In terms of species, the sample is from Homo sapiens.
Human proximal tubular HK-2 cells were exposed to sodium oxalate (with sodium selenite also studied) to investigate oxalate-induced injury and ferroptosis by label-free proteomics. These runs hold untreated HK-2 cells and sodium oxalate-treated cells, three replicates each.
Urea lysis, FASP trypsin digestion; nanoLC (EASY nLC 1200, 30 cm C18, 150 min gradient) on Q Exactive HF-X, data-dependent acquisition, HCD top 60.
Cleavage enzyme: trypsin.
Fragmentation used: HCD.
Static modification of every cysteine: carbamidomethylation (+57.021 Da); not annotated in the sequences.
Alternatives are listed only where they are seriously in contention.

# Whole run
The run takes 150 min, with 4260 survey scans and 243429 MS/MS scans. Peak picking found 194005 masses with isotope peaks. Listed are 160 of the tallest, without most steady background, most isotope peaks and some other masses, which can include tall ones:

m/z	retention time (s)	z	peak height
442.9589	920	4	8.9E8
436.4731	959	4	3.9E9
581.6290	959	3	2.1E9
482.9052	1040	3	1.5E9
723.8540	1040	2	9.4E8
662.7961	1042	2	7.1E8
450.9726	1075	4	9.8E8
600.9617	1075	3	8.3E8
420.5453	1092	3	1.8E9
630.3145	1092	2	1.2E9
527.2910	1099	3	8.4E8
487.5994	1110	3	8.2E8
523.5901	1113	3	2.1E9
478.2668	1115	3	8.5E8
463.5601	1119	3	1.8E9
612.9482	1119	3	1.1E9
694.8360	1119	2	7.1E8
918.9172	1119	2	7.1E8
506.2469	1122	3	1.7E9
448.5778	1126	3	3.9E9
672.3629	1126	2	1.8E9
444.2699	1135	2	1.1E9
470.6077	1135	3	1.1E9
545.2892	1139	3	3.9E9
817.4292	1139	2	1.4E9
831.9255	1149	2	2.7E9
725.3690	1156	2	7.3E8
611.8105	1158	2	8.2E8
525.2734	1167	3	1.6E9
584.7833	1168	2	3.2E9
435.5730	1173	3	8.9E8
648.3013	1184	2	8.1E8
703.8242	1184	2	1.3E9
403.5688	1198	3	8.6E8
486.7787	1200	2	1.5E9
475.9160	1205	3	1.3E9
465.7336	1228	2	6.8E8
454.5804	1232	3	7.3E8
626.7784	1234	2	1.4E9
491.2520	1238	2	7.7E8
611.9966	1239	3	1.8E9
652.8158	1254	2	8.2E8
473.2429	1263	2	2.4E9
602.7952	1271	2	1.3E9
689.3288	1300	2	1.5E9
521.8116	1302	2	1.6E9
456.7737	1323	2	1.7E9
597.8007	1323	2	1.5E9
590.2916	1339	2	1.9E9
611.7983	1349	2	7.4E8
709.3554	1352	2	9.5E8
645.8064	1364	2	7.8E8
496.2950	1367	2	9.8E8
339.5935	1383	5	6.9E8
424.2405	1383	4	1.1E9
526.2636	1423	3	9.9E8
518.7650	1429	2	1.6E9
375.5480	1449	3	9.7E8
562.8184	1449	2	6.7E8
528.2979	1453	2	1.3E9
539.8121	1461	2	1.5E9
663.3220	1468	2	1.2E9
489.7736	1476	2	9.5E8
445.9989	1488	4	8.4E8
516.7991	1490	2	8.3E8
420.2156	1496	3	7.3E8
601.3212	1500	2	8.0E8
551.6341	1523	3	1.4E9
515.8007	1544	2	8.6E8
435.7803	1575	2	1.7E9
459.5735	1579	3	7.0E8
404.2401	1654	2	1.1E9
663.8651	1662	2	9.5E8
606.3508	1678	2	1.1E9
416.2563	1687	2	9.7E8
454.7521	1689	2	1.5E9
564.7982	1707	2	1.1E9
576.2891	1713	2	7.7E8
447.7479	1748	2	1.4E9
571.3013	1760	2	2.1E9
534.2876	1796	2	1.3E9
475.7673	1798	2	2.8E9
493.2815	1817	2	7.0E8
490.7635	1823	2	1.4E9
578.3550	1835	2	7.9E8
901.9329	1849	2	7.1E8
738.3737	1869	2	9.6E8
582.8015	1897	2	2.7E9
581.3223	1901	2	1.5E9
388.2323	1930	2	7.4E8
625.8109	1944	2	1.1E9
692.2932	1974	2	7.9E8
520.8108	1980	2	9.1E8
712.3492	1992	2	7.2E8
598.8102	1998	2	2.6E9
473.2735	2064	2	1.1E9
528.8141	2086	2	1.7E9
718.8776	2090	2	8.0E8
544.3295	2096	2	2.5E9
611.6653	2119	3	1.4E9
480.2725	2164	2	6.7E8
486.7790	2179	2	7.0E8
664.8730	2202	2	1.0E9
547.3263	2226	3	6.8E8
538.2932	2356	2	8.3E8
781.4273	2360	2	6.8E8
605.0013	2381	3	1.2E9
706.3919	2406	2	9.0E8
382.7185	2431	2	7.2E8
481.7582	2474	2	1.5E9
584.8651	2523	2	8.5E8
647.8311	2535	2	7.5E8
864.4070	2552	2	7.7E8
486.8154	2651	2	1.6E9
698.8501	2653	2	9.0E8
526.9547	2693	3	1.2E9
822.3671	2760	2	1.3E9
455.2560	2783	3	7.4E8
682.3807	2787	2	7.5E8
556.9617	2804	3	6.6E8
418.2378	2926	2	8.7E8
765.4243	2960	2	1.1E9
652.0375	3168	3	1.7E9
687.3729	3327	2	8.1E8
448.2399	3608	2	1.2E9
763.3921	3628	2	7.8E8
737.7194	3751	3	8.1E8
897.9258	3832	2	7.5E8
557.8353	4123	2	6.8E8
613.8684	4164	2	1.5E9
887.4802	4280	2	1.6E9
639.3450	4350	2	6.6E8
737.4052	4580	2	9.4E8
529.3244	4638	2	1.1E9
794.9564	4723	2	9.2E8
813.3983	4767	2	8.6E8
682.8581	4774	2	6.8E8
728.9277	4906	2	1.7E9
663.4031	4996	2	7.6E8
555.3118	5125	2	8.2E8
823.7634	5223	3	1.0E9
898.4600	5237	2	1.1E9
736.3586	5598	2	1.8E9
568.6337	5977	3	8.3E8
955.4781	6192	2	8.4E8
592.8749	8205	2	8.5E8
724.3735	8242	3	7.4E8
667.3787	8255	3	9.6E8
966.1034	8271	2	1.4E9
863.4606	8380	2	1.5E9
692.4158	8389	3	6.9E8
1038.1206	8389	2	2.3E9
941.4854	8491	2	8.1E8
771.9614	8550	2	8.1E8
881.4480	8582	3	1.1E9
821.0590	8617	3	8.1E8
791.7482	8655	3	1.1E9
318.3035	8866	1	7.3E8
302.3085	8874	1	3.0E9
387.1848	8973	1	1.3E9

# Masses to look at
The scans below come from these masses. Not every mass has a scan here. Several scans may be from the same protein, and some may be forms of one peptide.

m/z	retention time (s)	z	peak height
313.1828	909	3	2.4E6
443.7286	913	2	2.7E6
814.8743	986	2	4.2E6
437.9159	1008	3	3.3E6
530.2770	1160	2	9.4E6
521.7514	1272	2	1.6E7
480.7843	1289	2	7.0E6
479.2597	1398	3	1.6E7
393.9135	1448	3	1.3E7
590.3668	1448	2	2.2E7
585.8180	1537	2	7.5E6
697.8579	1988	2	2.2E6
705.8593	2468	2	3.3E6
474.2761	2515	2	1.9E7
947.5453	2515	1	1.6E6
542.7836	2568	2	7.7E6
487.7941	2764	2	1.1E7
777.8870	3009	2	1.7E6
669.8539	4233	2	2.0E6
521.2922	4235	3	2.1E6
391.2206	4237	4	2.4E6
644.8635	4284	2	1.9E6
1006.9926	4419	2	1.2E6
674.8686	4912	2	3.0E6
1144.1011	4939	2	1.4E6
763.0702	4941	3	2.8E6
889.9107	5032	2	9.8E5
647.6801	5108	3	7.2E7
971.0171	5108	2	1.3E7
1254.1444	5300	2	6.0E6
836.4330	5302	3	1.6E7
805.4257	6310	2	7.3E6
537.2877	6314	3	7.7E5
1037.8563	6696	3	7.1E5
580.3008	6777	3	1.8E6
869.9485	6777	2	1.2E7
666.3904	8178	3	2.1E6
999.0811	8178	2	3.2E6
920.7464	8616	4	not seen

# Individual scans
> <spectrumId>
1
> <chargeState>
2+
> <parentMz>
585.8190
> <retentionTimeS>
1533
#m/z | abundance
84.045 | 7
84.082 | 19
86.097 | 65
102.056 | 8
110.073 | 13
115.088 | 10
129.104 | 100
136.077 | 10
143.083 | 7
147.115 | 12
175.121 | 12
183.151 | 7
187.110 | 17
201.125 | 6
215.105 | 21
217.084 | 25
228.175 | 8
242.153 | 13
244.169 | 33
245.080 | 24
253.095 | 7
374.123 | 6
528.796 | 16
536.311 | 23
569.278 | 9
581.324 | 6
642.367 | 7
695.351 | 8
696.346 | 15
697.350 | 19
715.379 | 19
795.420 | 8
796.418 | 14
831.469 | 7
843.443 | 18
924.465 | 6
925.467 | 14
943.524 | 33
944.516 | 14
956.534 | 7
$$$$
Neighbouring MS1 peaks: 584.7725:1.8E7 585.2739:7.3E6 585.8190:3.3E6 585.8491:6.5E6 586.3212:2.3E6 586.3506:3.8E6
Top hit: DVIQEPGLSGR
P(correct): 0.70
Not ruled out: none found
Protein: Thioredoxin-related transmembrane protein 4 (TMX4, Q9H1E5), if the peptide is right
Fragment ions: y1 = 175.121, y7 = 715.379, y8 = 843.443, y9 = 956.534, b2 = 215.105, a2 = 187.110, E-H2O immonium = 84.045, L/I immonium = 86.097, E immonium = 102.056

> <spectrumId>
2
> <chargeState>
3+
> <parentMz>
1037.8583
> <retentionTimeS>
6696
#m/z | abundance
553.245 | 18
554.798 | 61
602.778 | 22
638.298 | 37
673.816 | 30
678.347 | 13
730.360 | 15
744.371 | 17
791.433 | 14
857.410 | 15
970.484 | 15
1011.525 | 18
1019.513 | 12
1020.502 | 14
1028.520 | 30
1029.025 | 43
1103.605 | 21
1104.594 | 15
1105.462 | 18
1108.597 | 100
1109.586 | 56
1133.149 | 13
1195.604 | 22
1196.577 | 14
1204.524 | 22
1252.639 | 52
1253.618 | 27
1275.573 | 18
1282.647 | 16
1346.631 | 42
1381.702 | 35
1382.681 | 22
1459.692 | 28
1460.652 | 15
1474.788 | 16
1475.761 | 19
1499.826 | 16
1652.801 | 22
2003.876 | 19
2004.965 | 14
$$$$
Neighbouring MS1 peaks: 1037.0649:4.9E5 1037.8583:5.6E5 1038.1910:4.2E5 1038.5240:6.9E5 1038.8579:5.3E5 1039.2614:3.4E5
Top hit: RDTPTESSCAVAAIGTLEGSPPGISTSFFR
P(correct): 0.90
Not ruled out: none found
Protein: a variant or close relative of [F-actin]-monooxygenase MICAL2 (MICAL2, O94851)
Fragment ions: y6 = 744.371, y9 = 1011.525, y10 = 1108.597, y10²⁺ = 554.798, y11 = 1195.604, y12 = 1252.639, y13 = 1381.702, y16 = 1652.801, b10 = 1105.462, b10²⁺ = 553.245, b11 = 1204.524, b11²⁺ = 602.778, b12 = 1275.573, b12²⁺ = 638.298, b13 = 1346.631, b13²⁺ = 673.816, b14 = 1459.692, b14²⁺ = 730.360, b17-NH3²⁺ = 857.410

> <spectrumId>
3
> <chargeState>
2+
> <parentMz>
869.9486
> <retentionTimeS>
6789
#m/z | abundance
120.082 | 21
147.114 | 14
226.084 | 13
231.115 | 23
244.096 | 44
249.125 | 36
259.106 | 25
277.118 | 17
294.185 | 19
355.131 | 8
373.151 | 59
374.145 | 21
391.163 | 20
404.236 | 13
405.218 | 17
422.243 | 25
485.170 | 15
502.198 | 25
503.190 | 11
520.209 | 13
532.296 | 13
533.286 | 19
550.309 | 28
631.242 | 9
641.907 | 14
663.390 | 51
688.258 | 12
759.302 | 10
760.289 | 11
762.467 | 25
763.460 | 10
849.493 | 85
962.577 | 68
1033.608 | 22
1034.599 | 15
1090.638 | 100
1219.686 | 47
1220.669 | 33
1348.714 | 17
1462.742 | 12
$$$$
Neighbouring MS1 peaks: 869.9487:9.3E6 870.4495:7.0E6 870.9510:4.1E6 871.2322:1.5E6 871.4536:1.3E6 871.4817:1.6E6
Top hit: EFNEEGALSVLQQFK
P(correct): 0.99
Not ruled out: none found
Protein: Heterogeneous nuclear ribonucleoprotein R (HNRNPR, O43390)
Fragment ions: y1 = 147.114, y2 = 294.185, y3 = 422.243, y4 = 550.309, y5 = 663.390, y6 = 762.467, y7 = 849.493, y8 = 962.577, y9 = 1033.608, y10 = 1090.638, y11 = 1219.686, y12 = 1348.714, b2 = 277.118, b3 = 391.163, b4 = 520.209, y3-H2O = 404.236, y3-NH3 = 405.218, y4-H2O = 532.296, y4-NH3 = 533.286, b2-H2O = 259.106, b3-H2O = 373.151, b3-NH3 = 374.145, b4-H2O = 502.198, b4-NH3 = 503.190, b5-H2O = 631.242, b6-H2O = 688.258, b7-H2O = 759.302, b7-NH3 = 760.289, a2 = 249.125, int NE-H2O = 226.084, int NE = 244.096, F immonium = 120.082

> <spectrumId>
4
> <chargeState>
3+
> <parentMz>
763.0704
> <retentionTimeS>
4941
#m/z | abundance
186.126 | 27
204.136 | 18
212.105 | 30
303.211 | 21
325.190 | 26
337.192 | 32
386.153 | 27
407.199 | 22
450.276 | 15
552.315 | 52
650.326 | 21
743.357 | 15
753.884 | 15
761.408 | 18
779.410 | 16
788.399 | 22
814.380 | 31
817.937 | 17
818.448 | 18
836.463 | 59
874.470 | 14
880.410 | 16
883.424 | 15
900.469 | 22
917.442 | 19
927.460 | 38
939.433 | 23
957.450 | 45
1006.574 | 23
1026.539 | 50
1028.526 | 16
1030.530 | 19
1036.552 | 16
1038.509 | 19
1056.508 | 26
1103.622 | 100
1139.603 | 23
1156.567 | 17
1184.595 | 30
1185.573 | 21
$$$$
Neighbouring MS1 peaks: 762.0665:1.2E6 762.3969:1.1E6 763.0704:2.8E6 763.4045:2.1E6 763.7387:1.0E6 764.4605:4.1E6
Top hit: GPPPDSVYSGVQPGIGTEVFVGK
P(correct): 0.90
Not ruled out: none found
Protein: Heterogeneous nuclear ribonucleoprotein R (HNRNPR, O43390)
Fragment ions: y2 = 204.136, y3 = 303.211, y4 = 450.276, y8 = 836.463, y10 = 1006.574, y11 = 1103.622, y11²⁺ = 552.315, b7 = 650.326, b10 = 957.450, b11 = 1056.508, b12 = 1184.595, y2-H2O = 186.126, y8-H2O = 818.448, b10-H2O = 939.433, b11-H2O = 1038.509, int VQP = 325.190, int PPPD = 407.199

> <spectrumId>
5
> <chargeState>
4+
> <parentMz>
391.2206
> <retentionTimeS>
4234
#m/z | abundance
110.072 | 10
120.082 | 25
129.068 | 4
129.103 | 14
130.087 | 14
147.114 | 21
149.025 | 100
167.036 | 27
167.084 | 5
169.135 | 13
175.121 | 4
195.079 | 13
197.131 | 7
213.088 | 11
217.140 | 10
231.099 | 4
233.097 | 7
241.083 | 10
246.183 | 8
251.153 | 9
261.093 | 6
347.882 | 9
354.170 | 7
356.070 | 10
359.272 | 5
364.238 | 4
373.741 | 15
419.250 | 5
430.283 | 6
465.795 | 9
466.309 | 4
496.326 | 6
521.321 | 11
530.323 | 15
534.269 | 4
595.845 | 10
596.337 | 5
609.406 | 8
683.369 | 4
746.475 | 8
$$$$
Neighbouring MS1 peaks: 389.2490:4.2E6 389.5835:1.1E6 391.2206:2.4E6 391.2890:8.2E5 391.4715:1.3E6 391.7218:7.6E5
Top hit: EELMEALHLHLVK
P(correct): 0.99
Not ruled out: none found
Protein: Tumor necrosis factor alpha-induced protein 2 (TNFAIP2, Q03169)
Fragment ions: y1 = 147.114, y2 = 246.183, y3 = 359.272, y4 = 496.326, y5 = 609.406, y6 = 746.475, y6²⁺ = 373.741, y7²⁺ = 430.283, y8²⁺ = 465.795, y9²⁺ = 530.323, y10²⁺ = 595.845, y1-H2O = 129.103, y1-NH3 = 130.087, y9-H2O²⁺ = 521.321, b2-H2O = 241.083, b3-H2O = 354.170, a2 = 231.099, int LHL = 364.238, H immonium = 110.072

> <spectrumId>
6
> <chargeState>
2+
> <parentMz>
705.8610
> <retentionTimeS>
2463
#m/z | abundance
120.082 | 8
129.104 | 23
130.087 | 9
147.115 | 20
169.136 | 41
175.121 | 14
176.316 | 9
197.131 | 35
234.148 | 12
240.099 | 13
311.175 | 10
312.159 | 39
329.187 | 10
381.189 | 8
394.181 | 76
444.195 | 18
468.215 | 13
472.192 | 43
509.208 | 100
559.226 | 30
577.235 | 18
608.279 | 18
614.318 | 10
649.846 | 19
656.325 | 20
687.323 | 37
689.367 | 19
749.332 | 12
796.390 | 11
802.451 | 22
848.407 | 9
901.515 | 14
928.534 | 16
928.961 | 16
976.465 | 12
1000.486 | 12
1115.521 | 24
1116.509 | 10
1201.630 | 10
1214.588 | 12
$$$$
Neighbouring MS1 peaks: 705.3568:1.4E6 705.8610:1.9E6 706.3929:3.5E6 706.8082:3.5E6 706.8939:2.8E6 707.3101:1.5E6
Top hit: VPVDGFYTEEVR
P(correct): 0.99
Not ruled out: none found
Protein: Cancer-related nucleoside-triphosphatase (NTPCR, Q9BSD7)
Fragment ions: y1 = 175.121, y6 = 796.390, y8 = 1000.486, y9 = 1115.521, y10 = 1214.588, y11²⁺ = 656.325, b2 = 197.131, a2 = 169.136, int PVD = 312.159, F immonium = 120.082

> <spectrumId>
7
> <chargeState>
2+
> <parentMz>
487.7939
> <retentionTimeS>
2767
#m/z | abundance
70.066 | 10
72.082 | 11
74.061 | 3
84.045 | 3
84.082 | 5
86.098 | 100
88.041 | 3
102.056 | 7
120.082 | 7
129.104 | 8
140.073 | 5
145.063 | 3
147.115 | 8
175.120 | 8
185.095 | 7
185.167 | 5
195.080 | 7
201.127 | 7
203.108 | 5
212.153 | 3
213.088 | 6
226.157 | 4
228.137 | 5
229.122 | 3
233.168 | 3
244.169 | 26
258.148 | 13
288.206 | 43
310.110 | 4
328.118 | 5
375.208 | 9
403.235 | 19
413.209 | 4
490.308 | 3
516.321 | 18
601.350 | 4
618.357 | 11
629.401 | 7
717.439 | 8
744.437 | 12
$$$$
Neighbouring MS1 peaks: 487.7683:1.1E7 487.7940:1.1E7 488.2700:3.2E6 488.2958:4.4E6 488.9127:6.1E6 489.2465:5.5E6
Top hit: SGLVQFVPK
P(correct): 0.99
Not ruled out: none found
Protein: Tyrosine--tRNA ligase, cytoplasmic (YARS1, P54577)
Fragment ions: y1 = 147.115, y2 = 244.169, y4 = 490.308, y6 = 717.439, b2 = 145.063, b3 = 258.148, y1-H2O = 129.104, y2-H2O = 226.157, int VQ = 228.137, int VQF = 375.208, P immonium = 70.066, V immonium = 72.082, Q-NH3 immonium = 84.045, K-NH3 immonium = 84.082, L/I immonium = 86.098, F immonium = 120.082

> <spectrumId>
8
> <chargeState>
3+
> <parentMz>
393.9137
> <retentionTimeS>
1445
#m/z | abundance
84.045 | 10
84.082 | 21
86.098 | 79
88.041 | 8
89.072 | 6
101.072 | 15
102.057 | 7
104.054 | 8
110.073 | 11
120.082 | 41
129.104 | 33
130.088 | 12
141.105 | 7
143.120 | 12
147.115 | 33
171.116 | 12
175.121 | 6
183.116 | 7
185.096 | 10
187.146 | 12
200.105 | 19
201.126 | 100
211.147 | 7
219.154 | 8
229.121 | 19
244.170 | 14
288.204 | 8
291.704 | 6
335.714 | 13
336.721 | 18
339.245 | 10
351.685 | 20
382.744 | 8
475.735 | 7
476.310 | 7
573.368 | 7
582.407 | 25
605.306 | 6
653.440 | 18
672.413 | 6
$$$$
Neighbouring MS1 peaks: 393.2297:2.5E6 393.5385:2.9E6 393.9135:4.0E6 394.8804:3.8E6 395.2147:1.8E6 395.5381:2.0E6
Top hit: DLVAQAPLKPK
P(correct): 0.99
Not ruled out: none found
Protein: Metastasis-associated protein MTA2 (MTA2, O94776)
Fragment ions: y1 = 147.115, y2 = 244.170, y5 = 582.407, y5²⁺ = 291.704, y6 = 653.440, y9²⁺ = 476.310, b2 = 229.121, y1-H2O = 129.104, y1-NH3 = 130.088, y7-NH3²⁺ = 382.744, a1 = 88.041, a2 = 201.126, int VA-CO = 143.120, int VA = 171.116, int AQ = 200.105, int PL = 211.147, int PLK = 339.245, Q-NH3 immonium = 84.045, K-NH3 immonium = 84.082, L/I immonium = 86.098, Q immonium = 101.072

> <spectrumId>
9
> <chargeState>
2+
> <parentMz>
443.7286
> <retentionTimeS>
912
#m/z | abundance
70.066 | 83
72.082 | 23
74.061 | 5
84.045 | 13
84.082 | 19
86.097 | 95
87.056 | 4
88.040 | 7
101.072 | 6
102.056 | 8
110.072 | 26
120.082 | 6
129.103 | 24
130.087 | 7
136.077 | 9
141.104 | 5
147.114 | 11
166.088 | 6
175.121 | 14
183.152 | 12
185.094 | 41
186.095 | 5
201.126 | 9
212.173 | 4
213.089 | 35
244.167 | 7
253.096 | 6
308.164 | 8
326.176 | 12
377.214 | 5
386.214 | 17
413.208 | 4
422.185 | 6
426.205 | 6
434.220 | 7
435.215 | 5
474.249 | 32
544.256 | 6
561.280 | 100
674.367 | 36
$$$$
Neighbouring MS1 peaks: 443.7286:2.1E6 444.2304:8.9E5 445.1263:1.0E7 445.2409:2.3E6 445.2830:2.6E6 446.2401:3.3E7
Top hit: DPLSGQNR
P(correct): 0.99
Not ruled out: none found
Protein: Heterogeneous nuclear ribonucleoprotein R (HNRNPR, O43390)
Fragment ions: y1 = 175.121, y4 = 474.249, y5 = 561.280, y6 = 674.367, y7²⁺ = 386.214, b2 = 213.089, b3 = 326.176, b4 = 413.208, y5-NH3 = 544.256, y7-H2O²⁺ = 377.214, b3-H2O = 308.164, a1 = 88.040, a2 = 185.094, precursor-NH3²⁺ = 435.215, int LS = 201.126, P immonium = 70.066, Q-NH3 immonium = 84.045, L/I immonium = 86.097, N immonium = 87.056, Q immonium = 101.072

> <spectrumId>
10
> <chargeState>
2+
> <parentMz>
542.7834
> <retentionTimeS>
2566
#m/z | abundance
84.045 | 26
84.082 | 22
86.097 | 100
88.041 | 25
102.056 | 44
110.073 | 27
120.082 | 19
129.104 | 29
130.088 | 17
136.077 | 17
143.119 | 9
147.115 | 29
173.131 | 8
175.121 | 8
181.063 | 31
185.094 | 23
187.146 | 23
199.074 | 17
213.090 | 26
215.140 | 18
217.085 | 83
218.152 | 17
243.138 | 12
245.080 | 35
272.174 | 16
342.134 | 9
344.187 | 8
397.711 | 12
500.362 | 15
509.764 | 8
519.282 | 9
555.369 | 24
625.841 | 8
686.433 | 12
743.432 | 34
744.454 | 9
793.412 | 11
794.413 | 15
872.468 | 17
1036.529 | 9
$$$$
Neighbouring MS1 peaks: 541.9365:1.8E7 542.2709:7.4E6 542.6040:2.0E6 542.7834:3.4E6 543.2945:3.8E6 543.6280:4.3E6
Top hit: DPEGMGIIPR
P(correct): 0.99
Not ruled out: none found
Protein: Kinesin-1 heavy chain (KIF5B, P33176)
Fragment ions: y1 = 175.121, y2 = 272.174, y5 = 555.369, y7 = 743.432, b2 = 213.090, b3 = 342.134, a1 = 88.041, a2 = 185.094, E-H2O immonium = 84.045, L/I immonium = 86.097, E immonium = 102.056

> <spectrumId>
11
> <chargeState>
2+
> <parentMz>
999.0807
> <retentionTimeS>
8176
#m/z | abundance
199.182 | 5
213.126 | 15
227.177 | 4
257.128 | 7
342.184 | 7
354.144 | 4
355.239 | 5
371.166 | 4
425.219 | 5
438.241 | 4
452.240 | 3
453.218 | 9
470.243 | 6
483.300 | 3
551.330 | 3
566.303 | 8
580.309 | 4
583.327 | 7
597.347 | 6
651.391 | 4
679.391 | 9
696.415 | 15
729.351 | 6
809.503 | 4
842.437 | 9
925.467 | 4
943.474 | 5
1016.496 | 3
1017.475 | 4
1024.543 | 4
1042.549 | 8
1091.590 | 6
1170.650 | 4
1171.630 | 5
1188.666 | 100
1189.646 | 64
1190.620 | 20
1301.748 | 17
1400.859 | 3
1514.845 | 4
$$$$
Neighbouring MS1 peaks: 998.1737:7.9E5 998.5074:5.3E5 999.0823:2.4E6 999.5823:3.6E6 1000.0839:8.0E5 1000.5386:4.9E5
Top hit: LIQQNVIPPFCNLLTVK
P(correct): 0.90
Not ruled out: none found
Protein: Importin subunit alpha-3 (KPNA4, O00629)
Fragment ions: y9 = 1091.590, y10 = 1188.666, y11 = 1301.748, y13 = 1514.845, b2 = 227.177, b3 = 355.239, b4 = 483.300, b5 = 597.347, b6 = 696.415, b7 = 809.503, y10-H2O = 1170.650, y10-NH3 = 1171.630, b5-NH3 = 580.309, b6-NH3 = 679.391, a2 = 199.182, int QQ = 257.128, int QNV = 342.184, int QQNV = 470.243, int PPFCNL = 729.351

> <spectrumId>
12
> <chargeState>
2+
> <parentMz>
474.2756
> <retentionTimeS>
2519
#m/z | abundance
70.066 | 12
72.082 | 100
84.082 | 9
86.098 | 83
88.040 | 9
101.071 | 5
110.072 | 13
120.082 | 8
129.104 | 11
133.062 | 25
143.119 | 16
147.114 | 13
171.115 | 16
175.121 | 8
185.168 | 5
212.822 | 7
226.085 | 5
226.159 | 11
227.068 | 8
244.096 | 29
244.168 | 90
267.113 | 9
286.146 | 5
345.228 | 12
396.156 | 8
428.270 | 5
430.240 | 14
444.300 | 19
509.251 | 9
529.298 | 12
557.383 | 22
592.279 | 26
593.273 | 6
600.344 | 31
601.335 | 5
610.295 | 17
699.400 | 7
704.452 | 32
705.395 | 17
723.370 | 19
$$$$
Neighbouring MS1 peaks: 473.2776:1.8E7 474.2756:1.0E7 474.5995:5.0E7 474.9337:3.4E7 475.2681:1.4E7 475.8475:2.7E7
Top hit: DQFLVVAR
P(correct): 0.99
Not ruled out: none found
Protein: Metastasis-associated protein MTA2 (MTA2, O94776) (or a close relative)
Fragment ions: y1 = 175.121, y3 = 345.228, y4 = 444.300, y5 = 557.383, y6 = 704.452, b2 = 244.096, b2-H2O = 226.085, b2-NH3 = 227.068, a1 = 88.040, int VA-CO = 143.119, int VA = 171.115, V immonium = 72.082, L/I immonium = 86.098, Q immonium = 101.071, F immonium = 120.082

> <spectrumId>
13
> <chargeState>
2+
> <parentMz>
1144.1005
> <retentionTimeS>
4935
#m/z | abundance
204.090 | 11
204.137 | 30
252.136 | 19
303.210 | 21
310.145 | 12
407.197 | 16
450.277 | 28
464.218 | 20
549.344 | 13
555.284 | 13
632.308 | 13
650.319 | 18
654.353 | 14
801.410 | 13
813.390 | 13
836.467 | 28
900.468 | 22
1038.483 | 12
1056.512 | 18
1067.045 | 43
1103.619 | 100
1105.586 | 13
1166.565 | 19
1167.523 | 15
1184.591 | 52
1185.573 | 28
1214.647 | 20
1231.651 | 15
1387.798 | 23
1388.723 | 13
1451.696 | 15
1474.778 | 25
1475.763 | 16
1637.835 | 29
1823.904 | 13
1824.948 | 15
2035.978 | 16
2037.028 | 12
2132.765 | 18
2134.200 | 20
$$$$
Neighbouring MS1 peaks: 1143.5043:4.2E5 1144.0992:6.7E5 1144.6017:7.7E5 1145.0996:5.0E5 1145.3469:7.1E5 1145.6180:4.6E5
The same neutral mass as scan 4, at another charge and at about the same time. Shared peaks include that scan's b7, b11, b12, y2, y3, y4, y8 and y11.
Top hit: GPPPDSVYSGVQPGIGTEVFVGK
P(correct): 0.99
Not ruled out: none found
Protein: Heterogeneous nuclear ribonucleoprotein R (HNRNPR, O43390)
Fragment ions: y2 = 204.137, y3 = 303.210, y4 = 450.277, y5 = 549.344, y8 = 836.467, y11 = 1103.619, y12 = 1231.651, y15 = 1474.778, y16 = 1637.835, y21²⁺ = 1067.045, b3 = 252.136, b5 = 464.218, b7 = 650.319, b8 = 813.390, b11 = 1056.512, b12 = 1184.591, b15 = 1451.696, y12-NH3 = 1214.647, b7-H2O = 632.308, b11-H2O = 1038.483, b12-H2O = 1166.565, b12-NH3 = 1167.523, int PPD = 310.145, int PPPD = 407.197, int PGIGTE = 555.284

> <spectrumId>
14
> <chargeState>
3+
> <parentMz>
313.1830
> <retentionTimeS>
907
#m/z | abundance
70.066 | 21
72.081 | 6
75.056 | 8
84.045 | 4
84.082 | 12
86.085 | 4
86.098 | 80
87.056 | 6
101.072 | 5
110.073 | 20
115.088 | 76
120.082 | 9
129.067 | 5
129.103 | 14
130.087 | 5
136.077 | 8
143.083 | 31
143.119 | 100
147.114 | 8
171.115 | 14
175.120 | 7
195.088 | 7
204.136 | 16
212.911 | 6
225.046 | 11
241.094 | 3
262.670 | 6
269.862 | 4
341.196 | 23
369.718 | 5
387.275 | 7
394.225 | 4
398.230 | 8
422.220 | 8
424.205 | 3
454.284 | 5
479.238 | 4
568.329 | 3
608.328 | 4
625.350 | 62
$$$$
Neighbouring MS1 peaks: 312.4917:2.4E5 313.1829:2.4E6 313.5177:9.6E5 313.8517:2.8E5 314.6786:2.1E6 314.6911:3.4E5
Top hit: AAAVGNHVAK
P(correct): 0.99
Not ruled out: none found
Protein: NEDD8-activating enzyme E1 regulatory subunit (NAE1, Q13564)
Fragment ions: y1 = 147.114, y4 = 454.284, y5 = 568.329, y6 = 625.350, y8²⁺ = 398.230, b2 = 143.083, y1-H2O = 129.103, y1-NH3 = 130.087, y6-NH3 = 608.328, a2 = 115.088, int NHVA = 422.220, V immonium = 72.081, K-NH3 immonium = 84.082, N immonium = 87.056, H immonium = 110.073

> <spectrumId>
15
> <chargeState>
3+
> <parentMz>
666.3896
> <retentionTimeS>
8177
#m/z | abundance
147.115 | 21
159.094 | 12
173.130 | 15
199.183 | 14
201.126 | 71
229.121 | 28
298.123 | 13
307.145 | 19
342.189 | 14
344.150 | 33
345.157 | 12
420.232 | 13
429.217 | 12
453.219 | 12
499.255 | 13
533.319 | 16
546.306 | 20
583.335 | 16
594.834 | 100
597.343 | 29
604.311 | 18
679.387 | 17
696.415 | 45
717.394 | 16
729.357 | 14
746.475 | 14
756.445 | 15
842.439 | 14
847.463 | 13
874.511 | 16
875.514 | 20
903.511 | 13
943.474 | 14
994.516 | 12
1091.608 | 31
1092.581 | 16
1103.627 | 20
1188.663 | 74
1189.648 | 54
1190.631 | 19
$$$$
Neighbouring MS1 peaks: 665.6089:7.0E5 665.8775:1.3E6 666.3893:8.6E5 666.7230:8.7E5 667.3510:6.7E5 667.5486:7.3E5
Same neutral mass as scan 11, at another charge and at about the same time. The peaks in common include scan 11's b5, b6, y9 and y10.
Top hit: LIQQNVIPPFCNLLTVK
P(correct): 0.90
Not ruled out: none found
Protein: Importin subunit alpha-3 (KPNA4, O00629)
Fragment ions: y1 = 147.115, y9 = 1091.608, y9²⁺ = 546.306, y10 = 1188.663, y10²⁺ = 594.834, b5 = 597.343, b6 = 696.415, b6-NH3 = 679.387, a2 = 199.183, int PPF = 342.189

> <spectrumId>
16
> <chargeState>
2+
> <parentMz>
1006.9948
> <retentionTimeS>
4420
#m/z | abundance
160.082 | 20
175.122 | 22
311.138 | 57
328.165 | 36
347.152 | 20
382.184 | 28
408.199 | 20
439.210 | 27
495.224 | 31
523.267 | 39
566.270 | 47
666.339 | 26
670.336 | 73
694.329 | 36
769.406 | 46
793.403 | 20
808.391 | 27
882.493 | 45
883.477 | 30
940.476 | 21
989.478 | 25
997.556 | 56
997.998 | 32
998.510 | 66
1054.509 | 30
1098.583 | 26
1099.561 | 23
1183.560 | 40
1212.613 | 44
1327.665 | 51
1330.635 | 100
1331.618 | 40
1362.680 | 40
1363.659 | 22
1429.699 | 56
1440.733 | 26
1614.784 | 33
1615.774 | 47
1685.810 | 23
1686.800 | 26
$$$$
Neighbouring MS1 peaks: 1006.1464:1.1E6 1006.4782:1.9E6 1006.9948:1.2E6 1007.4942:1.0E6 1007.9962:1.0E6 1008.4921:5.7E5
Top hit: QAQAGQVFENFVQASTCK
P(correct): 0.99
Not ruled out: none found
Protein: [F-actin]-monooxygenase MICAL2 (MICAL2, O94851)
Fragment ions: y3 = 408.199, y4 = 495.224, y5 = 566.270, y6 = 694.329, y7 = 793.403, y8 = 940.476, y9 = 1054.509, y10 = 1183.560, y11 = 1330.635, y12 = 1429.699, y14 = 1614.784, y15 = 1685.810, b3 = 328.165, b3-NH3 = 311.138, b4-NH3 = 382.184, b7-NH3 = 666.339, precursor-H2O²⁺ = 997.998, y14 M+1 = 1615.774, y15 M+1 = 1686.800

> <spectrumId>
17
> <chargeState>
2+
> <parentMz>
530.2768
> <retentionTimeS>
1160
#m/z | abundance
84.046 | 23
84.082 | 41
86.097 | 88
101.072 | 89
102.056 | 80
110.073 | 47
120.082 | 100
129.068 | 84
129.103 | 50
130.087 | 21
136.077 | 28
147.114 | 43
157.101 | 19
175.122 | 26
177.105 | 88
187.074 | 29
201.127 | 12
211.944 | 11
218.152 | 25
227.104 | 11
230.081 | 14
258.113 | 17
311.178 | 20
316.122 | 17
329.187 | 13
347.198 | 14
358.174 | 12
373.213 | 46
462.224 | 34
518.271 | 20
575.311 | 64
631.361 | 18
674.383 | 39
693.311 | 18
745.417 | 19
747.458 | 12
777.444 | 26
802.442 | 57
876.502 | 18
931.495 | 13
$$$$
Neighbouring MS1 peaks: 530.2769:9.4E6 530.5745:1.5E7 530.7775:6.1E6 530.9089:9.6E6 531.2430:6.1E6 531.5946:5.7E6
Top hit: GAEGAVLDEAK
P(correct): 0.99
Not ruled out: none found
Protein: Kinesin-1 heavy chain (KIF5B, P33176) (or a close relative)
Fragment ions: y1 = 147.114, y2 = 218.152, y3 = 347.198, y4 = 462.224, y5 = 575.311, y6 = 674.383, y7 = 745.417, y7²⁺ = 373.213, y8 = 802.442, y9 = 931.495, b2 = 129.068, b3 = 258.113, y1-H2O = 129.103, y1-NH3 = 130.087, y2-NH3 = 201.127, y3-H2O = 329.187, a2 = 101.072, int EG = 187.074, E-H2O immonium = 84.046, K-NH3 immonium = 84.082, L/I immonium = 86.097, E immonium = 102.056

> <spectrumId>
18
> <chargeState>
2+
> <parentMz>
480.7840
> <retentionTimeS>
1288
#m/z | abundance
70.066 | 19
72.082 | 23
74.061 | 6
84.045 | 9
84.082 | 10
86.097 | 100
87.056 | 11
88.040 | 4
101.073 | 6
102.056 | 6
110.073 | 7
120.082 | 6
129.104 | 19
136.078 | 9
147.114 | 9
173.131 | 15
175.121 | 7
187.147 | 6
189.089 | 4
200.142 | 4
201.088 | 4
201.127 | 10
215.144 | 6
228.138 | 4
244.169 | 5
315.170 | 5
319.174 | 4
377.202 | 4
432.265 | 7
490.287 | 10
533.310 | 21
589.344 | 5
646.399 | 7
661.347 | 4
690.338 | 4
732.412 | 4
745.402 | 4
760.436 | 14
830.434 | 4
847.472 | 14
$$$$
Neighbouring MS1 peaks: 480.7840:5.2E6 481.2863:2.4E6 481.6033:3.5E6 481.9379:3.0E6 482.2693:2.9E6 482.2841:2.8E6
Top hit: ISNLTISGR
P(correct): 0.99
Not ruled out: none found
Protein: Importin subunit alpha-3 (KPNA4, O00629) (or a close relative)
Fragment ions: y1 = 175.121, y3 = 319.174, y4 = 432.265, y5 = 533.310, y6 = 646.399, y7 = 760.436, y8 = 847.472, b2 = 201.127, b3 = 315.170, y8-NH3 = 830.434, a2 = 173.131, int NL-CO = 200.142, int NL = 228.138, T immonium = 74.061, L/I immonium = 86.097, N immonium = 87.056

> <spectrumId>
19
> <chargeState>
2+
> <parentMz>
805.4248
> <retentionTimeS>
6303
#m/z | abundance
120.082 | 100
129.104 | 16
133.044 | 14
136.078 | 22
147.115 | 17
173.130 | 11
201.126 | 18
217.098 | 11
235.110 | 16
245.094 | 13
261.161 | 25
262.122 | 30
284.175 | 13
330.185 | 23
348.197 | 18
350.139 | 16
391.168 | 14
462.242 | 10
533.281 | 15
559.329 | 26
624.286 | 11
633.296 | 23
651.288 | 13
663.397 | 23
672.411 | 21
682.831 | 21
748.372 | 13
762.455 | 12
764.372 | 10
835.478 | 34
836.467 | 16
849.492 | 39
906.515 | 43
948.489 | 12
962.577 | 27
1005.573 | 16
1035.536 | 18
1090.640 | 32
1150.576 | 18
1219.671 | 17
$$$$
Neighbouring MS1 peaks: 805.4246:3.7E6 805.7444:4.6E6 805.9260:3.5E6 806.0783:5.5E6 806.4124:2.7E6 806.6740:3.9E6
Relative to scan 3, this peptide measures about 129.05 Da lighter. The peaks in common include scan 3's y1, y5, y6, y7, y8, y10 and y11. Moved by the same mass: scan 3's b3 to 262.122 (b2 here), b4 to 391.168 (b3 here).
Top hit: FNEEGALSVLQQFK
P(correct): 0.99
Not ruled out: none found
Protein: Heterogeneous nuclear ribonucleoprotein R (HNRNPR, O43390)
Fragment ions: y1 = 147.115, y5 = 663.397, y6 = 762.455, y7 = 849.492, y8 = 962.577, y10 = 1090.640, y11 = 1219.671, b2 = 262.122, b3 = 391.168, y1-H2O = 129.104, y4-NH3 = 533.281, b2-NH3 = 245.094, F immonium = 120.082

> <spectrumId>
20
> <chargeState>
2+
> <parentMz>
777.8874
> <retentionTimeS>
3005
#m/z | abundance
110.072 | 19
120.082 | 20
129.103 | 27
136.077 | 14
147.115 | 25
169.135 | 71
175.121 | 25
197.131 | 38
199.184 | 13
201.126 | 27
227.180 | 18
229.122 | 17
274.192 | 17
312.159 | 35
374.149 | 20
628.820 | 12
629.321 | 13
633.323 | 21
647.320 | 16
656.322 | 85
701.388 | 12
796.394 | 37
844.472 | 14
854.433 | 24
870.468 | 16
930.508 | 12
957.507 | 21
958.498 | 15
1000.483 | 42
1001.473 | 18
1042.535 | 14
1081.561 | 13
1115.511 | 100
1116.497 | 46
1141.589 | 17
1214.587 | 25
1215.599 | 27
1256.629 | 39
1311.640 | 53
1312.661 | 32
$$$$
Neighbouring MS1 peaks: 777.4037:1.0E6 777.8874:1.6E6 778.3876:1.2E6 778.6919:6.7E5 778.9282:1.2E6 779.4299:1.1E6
Relative to scan 6, the neutral mass is about 144.05 Da heavier. Shared peaks include that scan's y1, y6, y8, y9, y10 and y11²⁺.
Top hit: SGVPVDGFYTEEVR
P(correct): 0.99
Not ruled out: none found
Protein: Cancer-related nucleoside-triphosphatase (NTPCR, Q9BSD7)
Fragment ions: y1 = 175.121, y2 = 274.192, y5 = 633.323, y6 = 796.394, y8 = 1000.483, y9 = 1115.511, y10 = 1214.587, y11 = 1311.640, y11²⁺ = 656.322, y11-H2O²⁺ = 647.320, int VP-CO = 169.135, int VP = 197.131, int EV-CO = 201.126, int EV = 229.122, int PVD = 312.159, F immonium = 120.082, Y immonium = 136.077, y10 M+1 = 1215.599

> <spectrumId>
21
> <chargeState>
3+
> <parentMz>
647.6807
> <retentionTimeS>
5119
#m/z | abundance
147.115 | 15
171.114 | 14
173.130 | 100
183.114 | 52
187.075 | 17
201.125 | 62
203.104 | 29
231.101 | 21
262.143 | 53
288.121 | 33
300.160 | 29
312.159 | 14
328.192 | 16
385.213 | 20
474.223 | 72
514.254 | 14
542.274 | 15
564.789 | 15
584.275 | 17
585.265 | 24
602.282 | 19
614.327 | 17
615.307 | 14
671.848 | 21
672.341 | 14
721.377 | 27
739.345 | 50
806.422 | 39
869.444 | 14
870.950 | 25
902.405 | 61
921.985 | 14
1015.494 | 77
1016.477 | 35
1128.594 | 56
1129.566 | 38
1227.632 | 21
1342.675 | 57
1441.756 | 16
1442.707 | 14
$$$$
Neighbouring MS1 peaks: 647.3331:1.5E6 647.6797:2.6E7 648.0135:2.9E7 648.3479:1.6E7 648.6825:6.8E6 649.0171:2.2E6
Top hit: VTEGLVDVILYHQPDDK
P(correct): 0.99
Not ruled out: none found
Protein: Heterogeneous nuclear ribonucleoprotein R (HNRNPR, O43390)
Fragment ions: y1 = 147.115, y2 = 262.143, y4 = 474.223, y5 = 602.282, y6 = 739.345, y7 = 902.405, y8 = 1015.494, y9²⁺ = 564.789, y10 = 1227.632, y10²⁺ = 614.327, y11 = 1342.675, y11²⁺ = 671.848, y12 = 1441.756, y12²⁺ = 721.377, y14²⁺ = 806.422, y15²⁺ = 870.950, b2 = 201.125, y5-H2O = 584.275, b2-H2O = 183.114, b3-H2O = 312.159, a2 = 173.130, int GL = 171.114, int EG = 187.075, int TE-CO = 203.104, int TE = 231.101, int TEG = 288.121, int EGL = 300.160, int LVD = 328.192, int GLVD = 385.213, int LYHQ = 542.274

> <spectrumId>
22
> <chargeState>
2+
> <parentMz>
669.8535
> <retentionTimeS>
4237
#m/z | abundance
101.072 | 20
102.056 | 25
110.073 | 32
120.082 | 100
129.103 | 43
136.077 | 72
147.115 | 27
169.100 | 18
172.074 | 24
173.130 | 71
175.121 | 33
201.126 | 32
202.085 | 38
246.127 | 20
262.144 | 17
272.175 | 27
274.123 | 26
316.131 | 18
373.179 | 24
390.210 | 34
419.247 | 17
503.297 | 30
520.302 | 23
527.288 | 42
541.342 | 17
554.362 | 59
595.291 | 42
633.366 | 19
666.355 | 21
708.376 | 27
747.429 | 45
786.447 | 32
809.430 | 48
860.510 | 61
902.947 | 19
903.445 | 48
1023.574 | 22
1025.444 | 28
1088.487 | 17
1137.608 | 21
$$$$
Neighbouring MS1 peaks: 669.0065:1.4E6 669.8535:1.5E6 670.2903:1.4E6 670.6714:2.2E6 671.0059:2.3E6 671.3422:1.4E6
Top hit: SNNYLNLTFPR
P(correct): 0.99
Not ruled out: none found
Protein: [F-actin]-monooxygenase MICAL2 (MICAL2, O94851)
Fragment ions: y1 = 175.121, y2 = 272.175, y3 = 419.247, y4 = 520.302, y6 = 747.429, y7 = 860.510, y8 = 1023.574, y9 = 1137.608, b2 = 202.085, b3 = 316.131, b8-NH3 = 903.445, F immonium = 120.082, Y immonium = 136.077

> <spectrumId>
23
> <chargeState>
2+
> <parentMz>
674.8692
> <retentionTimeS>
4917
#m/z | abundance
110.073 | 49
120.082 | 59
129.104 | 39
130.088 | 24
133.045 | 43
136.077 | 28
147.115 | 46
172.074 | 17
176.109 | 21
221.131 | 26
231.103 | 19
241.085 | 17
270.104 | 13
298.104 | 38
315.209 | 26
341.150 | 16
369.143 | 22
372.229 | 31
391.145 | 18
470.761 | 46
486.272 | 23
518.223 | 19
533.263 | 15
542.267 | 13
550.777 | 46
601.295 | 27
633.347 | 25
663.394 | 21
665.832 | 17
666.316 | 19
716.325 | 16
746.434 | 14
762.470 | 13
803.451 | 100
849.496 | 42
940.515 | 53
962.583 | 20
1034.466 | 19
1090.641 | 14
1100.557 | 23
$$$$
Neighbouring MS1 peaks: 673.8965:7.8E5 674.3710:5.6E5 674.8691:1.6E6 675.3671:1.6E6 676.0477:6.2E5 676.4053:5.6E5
Compared with scan 19, the neutral mass is about 261.11 Da lighter. The peaks in common include scan 19's y1, y5, y7, y8 and y10.
Top hit: EEGALSVLQQFK
P(correct): 0.90
Not ruled out: none found
Protein: Heterogeneous nuclear ribonucleoprotein R (HNRNPR, O43390)
Fragment ions: y1 = 147.115, y5 = 663.394, y7 = 849.496, y8 = 962.583, y10 = 1090.641, y1-H2O = 129.104, y1-NH3 = 130.088, b2-H2O = 241.085, b3-H2O = 298.104, b4-H2O = 369.143, a2 = 231.103, F immonium = 120.082

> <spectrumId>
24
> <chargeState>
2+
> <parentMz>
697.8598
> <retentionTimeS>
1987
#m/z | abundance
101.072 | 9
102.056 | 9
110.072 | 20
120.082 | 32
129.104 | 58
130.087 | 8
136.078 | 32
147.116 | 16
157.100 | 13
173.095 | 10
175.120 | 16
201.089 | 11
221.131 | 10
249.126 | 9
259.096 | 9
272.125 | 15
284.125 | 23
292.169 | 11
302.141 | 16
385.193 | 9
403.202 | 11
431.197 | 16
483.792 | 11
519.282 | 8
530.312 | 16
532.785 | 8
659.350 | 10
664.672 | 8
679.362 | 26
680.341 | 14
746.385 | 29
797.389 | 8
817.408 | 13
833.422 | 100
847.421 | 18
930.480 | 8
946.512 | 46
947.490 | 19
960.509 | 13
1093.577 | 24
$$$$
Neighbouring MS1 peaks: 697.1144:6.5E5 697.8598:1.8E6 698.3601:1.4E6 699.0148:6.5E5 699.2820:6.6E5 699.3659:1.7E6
Top hit: EATFLSSEAANVR
P(correct): 0.99
Not ruled out: none found
Protein: Tumor necrosis factor alpha-induced protein 2 (TNFAIP2, Q03169)
Fragment ions: y1 = 175.120, y5 = 530.312, y6 = 659.350, y7 = 746.385, y8 = 833.422, y9 = 946.512, y10 = 1093.577, b2 = 201.089, b3 = 302.141, b3-H2O = 284.125, b4-H2O = 431.197, a1 = 102.056, a2 = 173.095, int TF-CO = 221.131, int TF = 249.126, int EAA = 272.125, F immonium = 120.082

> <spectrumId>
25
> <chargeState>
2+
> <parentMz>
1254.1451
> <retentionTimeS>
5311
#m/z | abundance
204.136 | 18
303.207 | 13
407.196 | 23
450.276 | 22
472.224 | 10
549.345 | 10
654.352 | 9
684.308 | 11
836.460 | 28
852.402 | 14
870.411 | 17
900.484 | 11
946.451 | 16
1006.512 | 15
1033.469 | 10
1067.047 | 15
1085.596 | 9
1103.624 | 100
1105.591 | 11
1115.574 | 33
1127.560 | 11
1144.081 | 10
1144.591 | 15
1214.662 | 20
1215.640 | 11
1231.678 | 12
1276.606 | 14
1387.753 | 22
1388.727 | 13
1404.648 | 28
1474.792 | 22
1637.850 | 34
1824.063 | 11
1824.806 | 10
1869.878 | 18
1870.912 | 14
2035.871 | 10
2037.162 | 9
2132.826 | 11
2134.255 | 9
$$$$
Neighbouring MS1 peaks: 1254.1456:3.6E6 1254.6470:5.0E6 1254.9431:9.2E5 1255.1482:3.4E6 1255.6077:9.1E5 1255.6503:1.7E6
Compared with scan 4, this peptide measures about 220.09 Da heavier. Shared peaks include scan 4's y2, y3, y4, y8 and y11. Moved by the same mass: scan 4's b7 to 870.411 (b9 here), b11 to 1276.606 (b13 here).
Top hit: YGGPPPDSVYSGVQPGIGTEVFVGK
P(correct): 0.99
Not ruled out: none found
Protein: Heterogeneous nuclear ribonucleoprotein R (HNRNPR, O43390)
Fragment ions: y2 = 204.136, y3 = 303.207, y4 = 450.276, y5 = 549.345, y8 = 836.460, y11 = 1103.624, y12 = 1231.678, y14 = 1387.753, y15 = 1474.792, y16 = 1637.850, y21²⁺ = 1067.047, y22²⁺ = 1115.574, y23²⁺ = 1144.081, b5 = 472.224, b7 = 684.308, b9 = 870.411, b10 = 1033.469, b13 = 1276.606, b14 = 1404.648, y11-H2O = 1085.596, y12-NH3 = 1214.662, b9-H2O = 852.402, int PPPD = 407.196, y23²⁺ M+1 = 1144.591

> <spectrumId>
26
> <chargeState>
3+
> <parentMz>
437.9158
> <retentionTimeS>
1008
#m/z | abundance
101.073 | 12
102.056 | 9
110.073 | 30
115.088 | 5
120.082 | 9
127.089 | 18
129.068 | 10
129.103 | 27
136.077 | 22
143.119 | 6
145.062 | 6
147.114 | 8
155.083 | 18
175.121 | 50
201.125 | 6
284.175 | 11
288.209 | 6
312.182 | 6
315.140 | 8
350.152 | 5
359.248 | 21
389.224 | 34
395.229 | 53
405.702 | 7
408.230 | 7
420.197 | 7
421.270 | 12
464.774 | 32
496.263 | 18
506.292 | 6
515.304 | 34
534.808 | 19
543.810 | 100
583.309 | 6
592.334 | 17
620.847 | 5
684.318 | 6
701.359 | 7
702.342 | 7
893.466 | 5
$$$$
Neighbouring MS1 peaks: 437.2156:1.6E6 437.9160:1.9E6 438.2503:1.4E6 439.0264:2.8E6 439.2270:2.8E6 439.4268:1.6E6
Top hit: AGPGTSGLAATRPR
P(correct): 0.90
Not ruled out: none found
Protein: Tumor necrosis factor alpha-induced protein 2 (TNFAIP2, Q03169)
Fragment ions: y1 = 175.121, y9²⁺ = 464.774, y10²⁺ = 515.304, y11²⁺ = 543.810, y12²⁺ = 592.334, y12³⁺ = 395.229, y13²⁺ = 620.847, b2 = 129.068, y10-H2O²⁺ = 506.292, y11-H2O²⁺ = 534.808, a2 = 101.073, int GP-CO = 127.089, int SG = 145.062, int GP = 155.083

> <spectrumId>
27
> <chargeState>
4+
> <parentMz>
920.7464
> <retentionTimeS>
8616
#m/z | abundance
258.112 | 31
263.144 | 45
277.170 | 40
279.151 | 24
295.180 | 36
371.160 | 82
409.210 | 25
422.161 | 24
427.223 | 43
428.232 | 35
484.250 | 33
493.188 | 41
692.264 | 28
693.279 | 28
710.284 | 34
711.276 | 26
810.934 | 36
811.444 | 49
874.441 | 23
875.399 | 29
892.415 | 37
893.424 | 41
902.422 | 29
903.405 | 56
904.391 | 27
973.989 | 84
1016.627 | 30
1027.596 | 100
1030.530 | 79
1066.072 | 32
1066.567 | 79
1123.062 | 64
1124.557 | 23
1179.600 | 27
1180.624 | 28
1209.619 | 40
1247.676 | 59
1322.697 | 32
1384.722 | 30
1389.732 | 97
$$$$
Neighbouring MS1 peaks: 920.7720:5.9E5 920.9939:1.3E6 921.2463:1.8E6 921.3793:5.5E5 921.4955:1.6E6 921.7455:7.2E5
Top hit: (+42.01)-AAGELEGGKPLSGLLNALAQDTFHGYPGITEELLR
P(correct): 0.90
Not ruled out: none found
Protein: COMM domain-containing protein 1 (COMMD1, Q8N668)
Fragment ions: y9 = 1027.596, y11 = 1247.676, y12 = 1384.722, y15²⁺ = 874.441, y17²⁺ = 973.989, y18²⁺ = 1030.530, y20²⁺ = 1123.062, y21²⁺ = 1179.600, b4 = 371.160, b13 = 1209.619, b14 = 1322.697, b17²⁺ = 810.934, b22-H2O²⁺ = 1066.072, b22-NH3²⁺ = 1066.567, int AGE = 258.112

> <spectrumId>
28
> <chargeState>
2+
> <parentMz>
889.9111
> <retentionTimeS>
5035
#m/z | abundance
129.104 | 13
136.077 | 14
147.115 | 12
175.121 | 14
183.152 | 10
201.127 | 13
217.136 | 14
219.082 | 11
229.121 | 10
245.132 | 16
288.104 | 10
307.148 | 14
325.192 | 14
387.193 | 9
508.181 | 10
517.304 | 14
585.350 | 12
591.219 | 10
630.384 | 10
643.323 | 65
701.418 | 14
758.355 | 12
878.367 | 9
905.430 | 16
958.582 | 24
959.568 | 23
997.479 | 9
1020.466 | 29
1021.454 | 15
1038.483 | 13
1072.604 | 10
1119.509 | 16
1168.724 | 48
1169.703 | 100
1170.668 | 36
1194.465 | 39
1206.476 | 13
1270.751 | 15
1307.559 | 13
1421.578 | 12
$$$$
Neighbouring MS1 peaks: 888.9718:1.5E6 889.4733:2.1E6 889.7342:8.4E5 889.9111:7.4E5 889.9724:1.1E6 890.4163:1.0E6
Top hit: FPLNLGGSDTCYFCK
P(correct): 0.99
Not ruled out: none found
Protein: [F-actin]-monooxygenase MICAL2 (MICAL2, O94851)
Fragment ions: y1 = 147.115, y2 = 307.148, y6 = 878.367, y10 = 1194.465, y11 = 1307.559, b2 = 245.132, b5 = 585.350, y1-H2O = 129.104, a2 = 217.136, int PLN = 325.192, Y immonium = 136.077

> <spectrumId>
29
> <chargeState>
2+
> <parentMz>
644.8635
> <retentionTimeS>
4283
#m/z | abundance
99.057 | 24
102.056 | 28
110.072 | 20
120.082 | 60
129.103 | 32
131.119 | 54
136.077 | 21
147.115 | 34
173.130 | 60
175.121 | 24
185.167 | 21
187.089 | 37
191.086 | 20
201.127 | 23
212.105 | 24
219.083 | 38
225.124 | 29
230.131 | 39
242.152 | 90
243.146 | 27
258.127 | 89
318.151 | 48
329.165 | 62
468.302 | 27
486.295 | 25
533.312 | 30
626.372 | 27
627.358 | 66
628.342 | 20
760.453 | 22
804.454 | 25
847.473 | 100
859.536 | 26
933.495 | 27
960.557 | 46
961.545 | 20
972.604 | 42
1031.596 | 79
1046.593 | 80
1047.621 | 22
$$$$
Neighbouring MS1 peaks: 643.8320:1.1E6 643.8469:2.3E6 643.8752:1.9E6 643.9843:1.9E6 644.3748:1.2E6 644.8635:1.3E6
Compared with scan 18, this peptide measures about 328.16 Da heavier. The peaks in common include that scan's y1, y5 and y8.
Top hit: AWAISNLTISGR
P(correct): 0.90
Not ruled out: none found
Protein: Importin subunit alpha-3 (KPNA4, O00629) (or a close relative)
Fragment ions: y1 = 175.121, y5 = 533.312, y8 = 847.473, y9 = 960.557, y10 = 1031.596, b2 = 258.127, b3 = 329.165, a2 = 230.131

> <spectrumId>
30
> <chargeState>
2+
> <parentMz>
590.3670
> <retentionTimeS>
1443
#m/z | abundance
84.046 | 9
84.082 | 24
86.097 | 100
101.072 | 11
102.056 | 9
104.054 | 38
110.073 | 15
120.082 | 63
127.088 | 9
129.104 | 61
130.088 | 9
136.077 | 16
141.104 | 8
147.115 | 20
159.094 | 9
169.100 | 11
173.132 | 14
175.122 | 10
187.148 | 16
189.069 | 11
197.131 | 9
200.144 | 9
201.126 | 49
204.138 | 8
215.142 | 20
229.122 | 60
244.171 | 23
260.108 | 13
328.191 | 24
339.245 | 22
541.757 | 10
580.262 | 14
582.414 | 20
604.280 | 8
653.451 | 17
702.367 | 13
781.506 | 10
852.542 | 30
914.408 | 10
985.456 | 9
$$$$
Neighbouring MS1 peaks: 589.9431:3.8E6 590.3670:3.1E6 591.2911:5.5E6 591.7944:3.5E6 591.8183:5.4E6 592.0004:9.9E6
Same neutral mass as scan 8, at another charge and at about the same time. Recurring here: that scan's b2, y1 and y2.
Top hit: DLVAQAPLKPK
P(correct): 0.90
Not ruled out: none found
Protein: Metastasis-associated protein MTA2 (MTA2, O94776)
Fragment ions: y1 = 147.115, y2 = 244.171, y7 = 781.506, y8 = 852.542, b2 = 229.122, b3 = 328.191, y1-H2O = 129.104, y1-NH3 = 130.088, a2 = 201.126, int PLK = 339.245, Q-NH3 immonium = 84.046, K-NH3 immonium = 84.082, L/I immonium = 86.097, Q immonium = 101.072

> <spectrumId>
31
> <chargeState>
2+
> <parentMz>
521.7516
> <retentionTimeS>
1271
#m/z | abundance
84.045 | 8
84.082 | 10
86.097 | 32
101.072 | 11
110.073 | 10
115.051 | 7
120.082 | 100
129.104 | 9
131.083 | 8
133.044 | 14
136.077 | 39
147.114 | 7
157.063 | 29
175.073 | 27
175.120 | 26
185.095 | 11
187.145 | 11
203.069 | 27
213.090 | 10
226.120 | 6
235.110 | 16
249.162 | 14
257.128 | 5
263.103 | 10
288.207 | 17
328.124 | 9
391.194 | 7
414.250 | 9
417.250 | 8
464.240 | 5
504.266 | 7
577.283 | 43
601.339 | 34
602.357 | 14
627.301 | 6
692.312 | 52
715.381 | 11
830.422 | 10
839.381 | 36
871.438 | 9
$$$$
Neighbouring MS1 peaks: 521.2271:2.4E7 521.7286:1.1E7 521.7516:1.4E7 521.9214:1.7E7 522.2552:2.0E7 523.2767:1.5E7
Top hit: DPDNPLTDR
P(correct): 0.99
Not ruled out: none found
Protein: Metastasis-associated protein MTA2 (MTA2, O94776)
Fragment ions: y1 = 175.120, y3 = 391.194, y5 = 601.339, y6 = 715.381, y7 = 830.422, y8²⁺ = 464.240, b2 = 213.090, b3 = 328.124, a2 = 185.095, L/I immonium = 86.097

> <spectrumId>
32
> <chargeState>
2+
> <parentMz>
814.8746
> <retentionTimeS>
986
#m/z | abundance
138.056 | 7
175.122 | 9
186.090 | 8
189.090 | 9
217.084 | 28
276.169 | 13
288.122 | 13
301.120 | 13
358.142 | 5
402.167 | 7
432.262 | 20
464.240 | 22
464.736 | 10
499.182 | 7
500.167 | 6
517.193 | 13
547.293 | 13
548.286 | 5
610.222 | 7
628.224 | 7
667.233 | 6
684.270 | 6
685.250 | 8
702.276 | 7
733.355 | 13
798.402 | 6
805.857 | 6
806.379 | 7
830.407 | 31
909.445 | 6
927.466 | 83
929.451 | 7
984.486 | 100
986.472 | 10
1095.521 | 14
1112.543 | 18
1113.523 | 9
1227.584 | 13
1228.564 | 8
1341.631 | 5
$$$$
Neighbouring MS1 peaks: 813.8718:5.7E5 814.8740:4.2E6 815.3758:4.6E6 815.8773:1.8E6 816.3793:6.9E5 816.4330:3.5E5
Top hit: SEANDQGPPGEDGVTR
P(correct): 0.99
Not ruled out: none found
Protein: Thioredoxin-related transmembrane protein 4 (TMX4, Q9H1E5)
Fragment ions: y1 = 175.122, y2 = 276.169, y4 = 432.262, y5 = 547.293, y7 = 733.355, y8 = 830.407, y9 = 927.466, y9²⁺ = 464.240, y10 = 984.486, y11 = 1112.543, y12 = 1227.584, y13 = 1341.631, b2 = 217.084, b3 = 288.122, b4 = 402.167, b5 = 517.193, b7 = 702.276, y9-H2O = 909.445, y11-NH3 = 1095.521, b5-H2O = 499.182, b5-NH3 = 500.167, b6-NH3 = 628.224, b7-H2O = 684.270, b7-NH3 = 685.250, a2 = 189.090, precursor-H2O²⁺ = 805.857, int AN = 186.090, int AND = 301.120, int NDQ = 358.142

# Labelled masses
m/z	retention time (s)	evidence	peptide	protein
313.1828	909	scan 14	AAAVGNHVAK	NAE1
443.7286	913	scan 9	DPLSGQNR	HNRNPR
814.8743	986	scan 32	SEANDQGPPGEDGVTR	TMX4
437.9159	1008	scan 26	AGPGTSGLAATRPR	TNFAIP2
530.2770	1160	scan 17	GAEGAVLDEAK	KIF5B (or a close relative)
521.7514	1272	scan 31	DPDNPLTDR	MTA2
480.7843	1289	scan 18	ISNLTISGR	KPNA4 (or a close relative)
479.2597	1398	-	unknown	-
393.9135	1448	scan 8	DLVAQAPLKPK	MTA2
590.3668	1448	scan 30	DLVAQAPLKPK	MTA2
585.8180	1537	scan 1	DVIQEPGLSGR (uncertain)	TMX4, if the peptide is right
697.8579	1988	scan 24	EATFLSSEAANVR	TNFAIP2
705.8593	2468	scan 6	VPVDGFYTEEVR	NTPCR
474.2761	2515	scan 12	DQFLVVAR	MTA2 (or a close relative)
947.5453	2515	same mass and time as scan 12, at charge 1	DQFLVVAR	MTA2 (or a close relative)
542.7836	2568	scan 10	DPEGMGIIPR	KIF5B
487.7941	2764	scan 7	SGLVQFVPK	YARS1
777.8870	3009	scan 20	SGVPVDGFYTEEVR	NTPCR
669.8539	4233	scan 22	SNNYLNLTFPR	MICAL2
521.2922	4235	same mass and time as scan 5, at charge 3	EELMEALHLHLVK	TNFAIP2
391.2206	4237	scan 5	EELMEALHLHLVK	TNFAIP2
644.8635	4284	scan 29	AWAISNLTISGR	KPNA4 (or a close relative)
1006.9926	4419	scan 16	QAQAGQVFENFVQASTCK	MICAL2
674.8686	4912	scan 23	EEGALSVLQQFK	HNRNPR
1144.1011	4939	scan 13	GPPPDSVYSGVQPGIGTEVFVGK	HNRNPR
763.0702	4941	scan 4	GPPPDSVYSGVQPGIGTEVFVGK	HNRNPR
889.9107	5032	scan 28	FPLNLGGSDTCYFCK	MICAL2
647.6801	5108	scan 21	VTEGLVDVILYHQPDDK	HNRNPR
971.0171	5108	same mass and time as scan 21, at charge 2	VTEGLVDVILYHQPDDK	HNRNPR
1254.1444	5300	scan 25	YGGPPPDSVYSGVQPGIGTEVFVGK	HNRNPR
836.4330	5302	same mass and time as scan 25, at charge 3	YGGPPPDSVYSGVQPGIGTEVFVGK	HNRNPR
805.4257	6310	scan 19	FNEEGALSVLQQFK	HNRNPR
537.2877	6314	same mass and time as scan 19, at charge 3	FNEEGALSVLQQFK	HNRNPR
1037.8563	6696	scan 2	RDTPTESSCAVAAIGTLEGSPPGISTSFFR	a variant or close relative of MICAL2
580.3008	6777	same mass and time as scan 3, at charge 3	EFNEEGALSVLQQFK	HNRNPR
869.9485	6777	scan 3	EFNEEGALSVLQQFK	HNRNPR
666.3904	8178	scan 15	LIQQNVIPPFCNLLTVK	KPNA4
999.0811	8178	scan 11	LIQQNVIPPFCNLLTVK	KPNA4
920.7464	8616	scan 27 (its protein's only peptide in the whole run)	(+42.01)-AAGELEGGKPLSGLLNALAQDTFHGYPGITEELLR	COMMD1 (rests on one peptide)

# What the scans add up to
- Scans 2, 16, 22 and 28: 4 peptides of [F-actin]-monooxygenase MICAL2 (MICAL2, O94851) or of its close relatives.
- Scans 3, 4, 9, 13, 19, 21, 23 and 25: 7 peptides of Heterogeneous nuclear ribonucleoprotein R (HNRNPR, O43390). These scans cover residues 70-84, 147-171, 199-206 and 269-285 of its 633 residues.
- Scans 5, 24 and 26: 3 peptides of Tumor necrosis factor alpha-induced protein 2 (TNFAIP2, Q03169). These scans cover residues 171-184, 317-329 and 515-527 of its 654 residues.
- Scans 6 and 20: 2 peptides of Cancer-related nucleoside-triphosphatase (NTPCR, Q9BSD7). These scans cover residues 29-42 of its 190 residues.
- Scans 8, 12, 30 and 31: 3 peptides of Metastasis-associated protein MTA2 (MTA2, O94776). These scans cover residues 180-188, 191-198 and 523-533 of its 668 residues. 1 of the peptides could also come from a close relative.
- Scans 10 and 17: 2 peptides of Kinesin-1 heavy chain (KIF5B, P33176). These scans cover residues 101-110 and 242-252 of its 963 residues. 1 of the peptides could also come from a close relative.
- Scans 11, 15, 18 and 29: 3 peptides of Importin subunit alpha-3 (KPNA4, O00629). These scans cover residues 389-400 and 407-423 of its 521 residues. 2 of the peptides could also come from a close relative.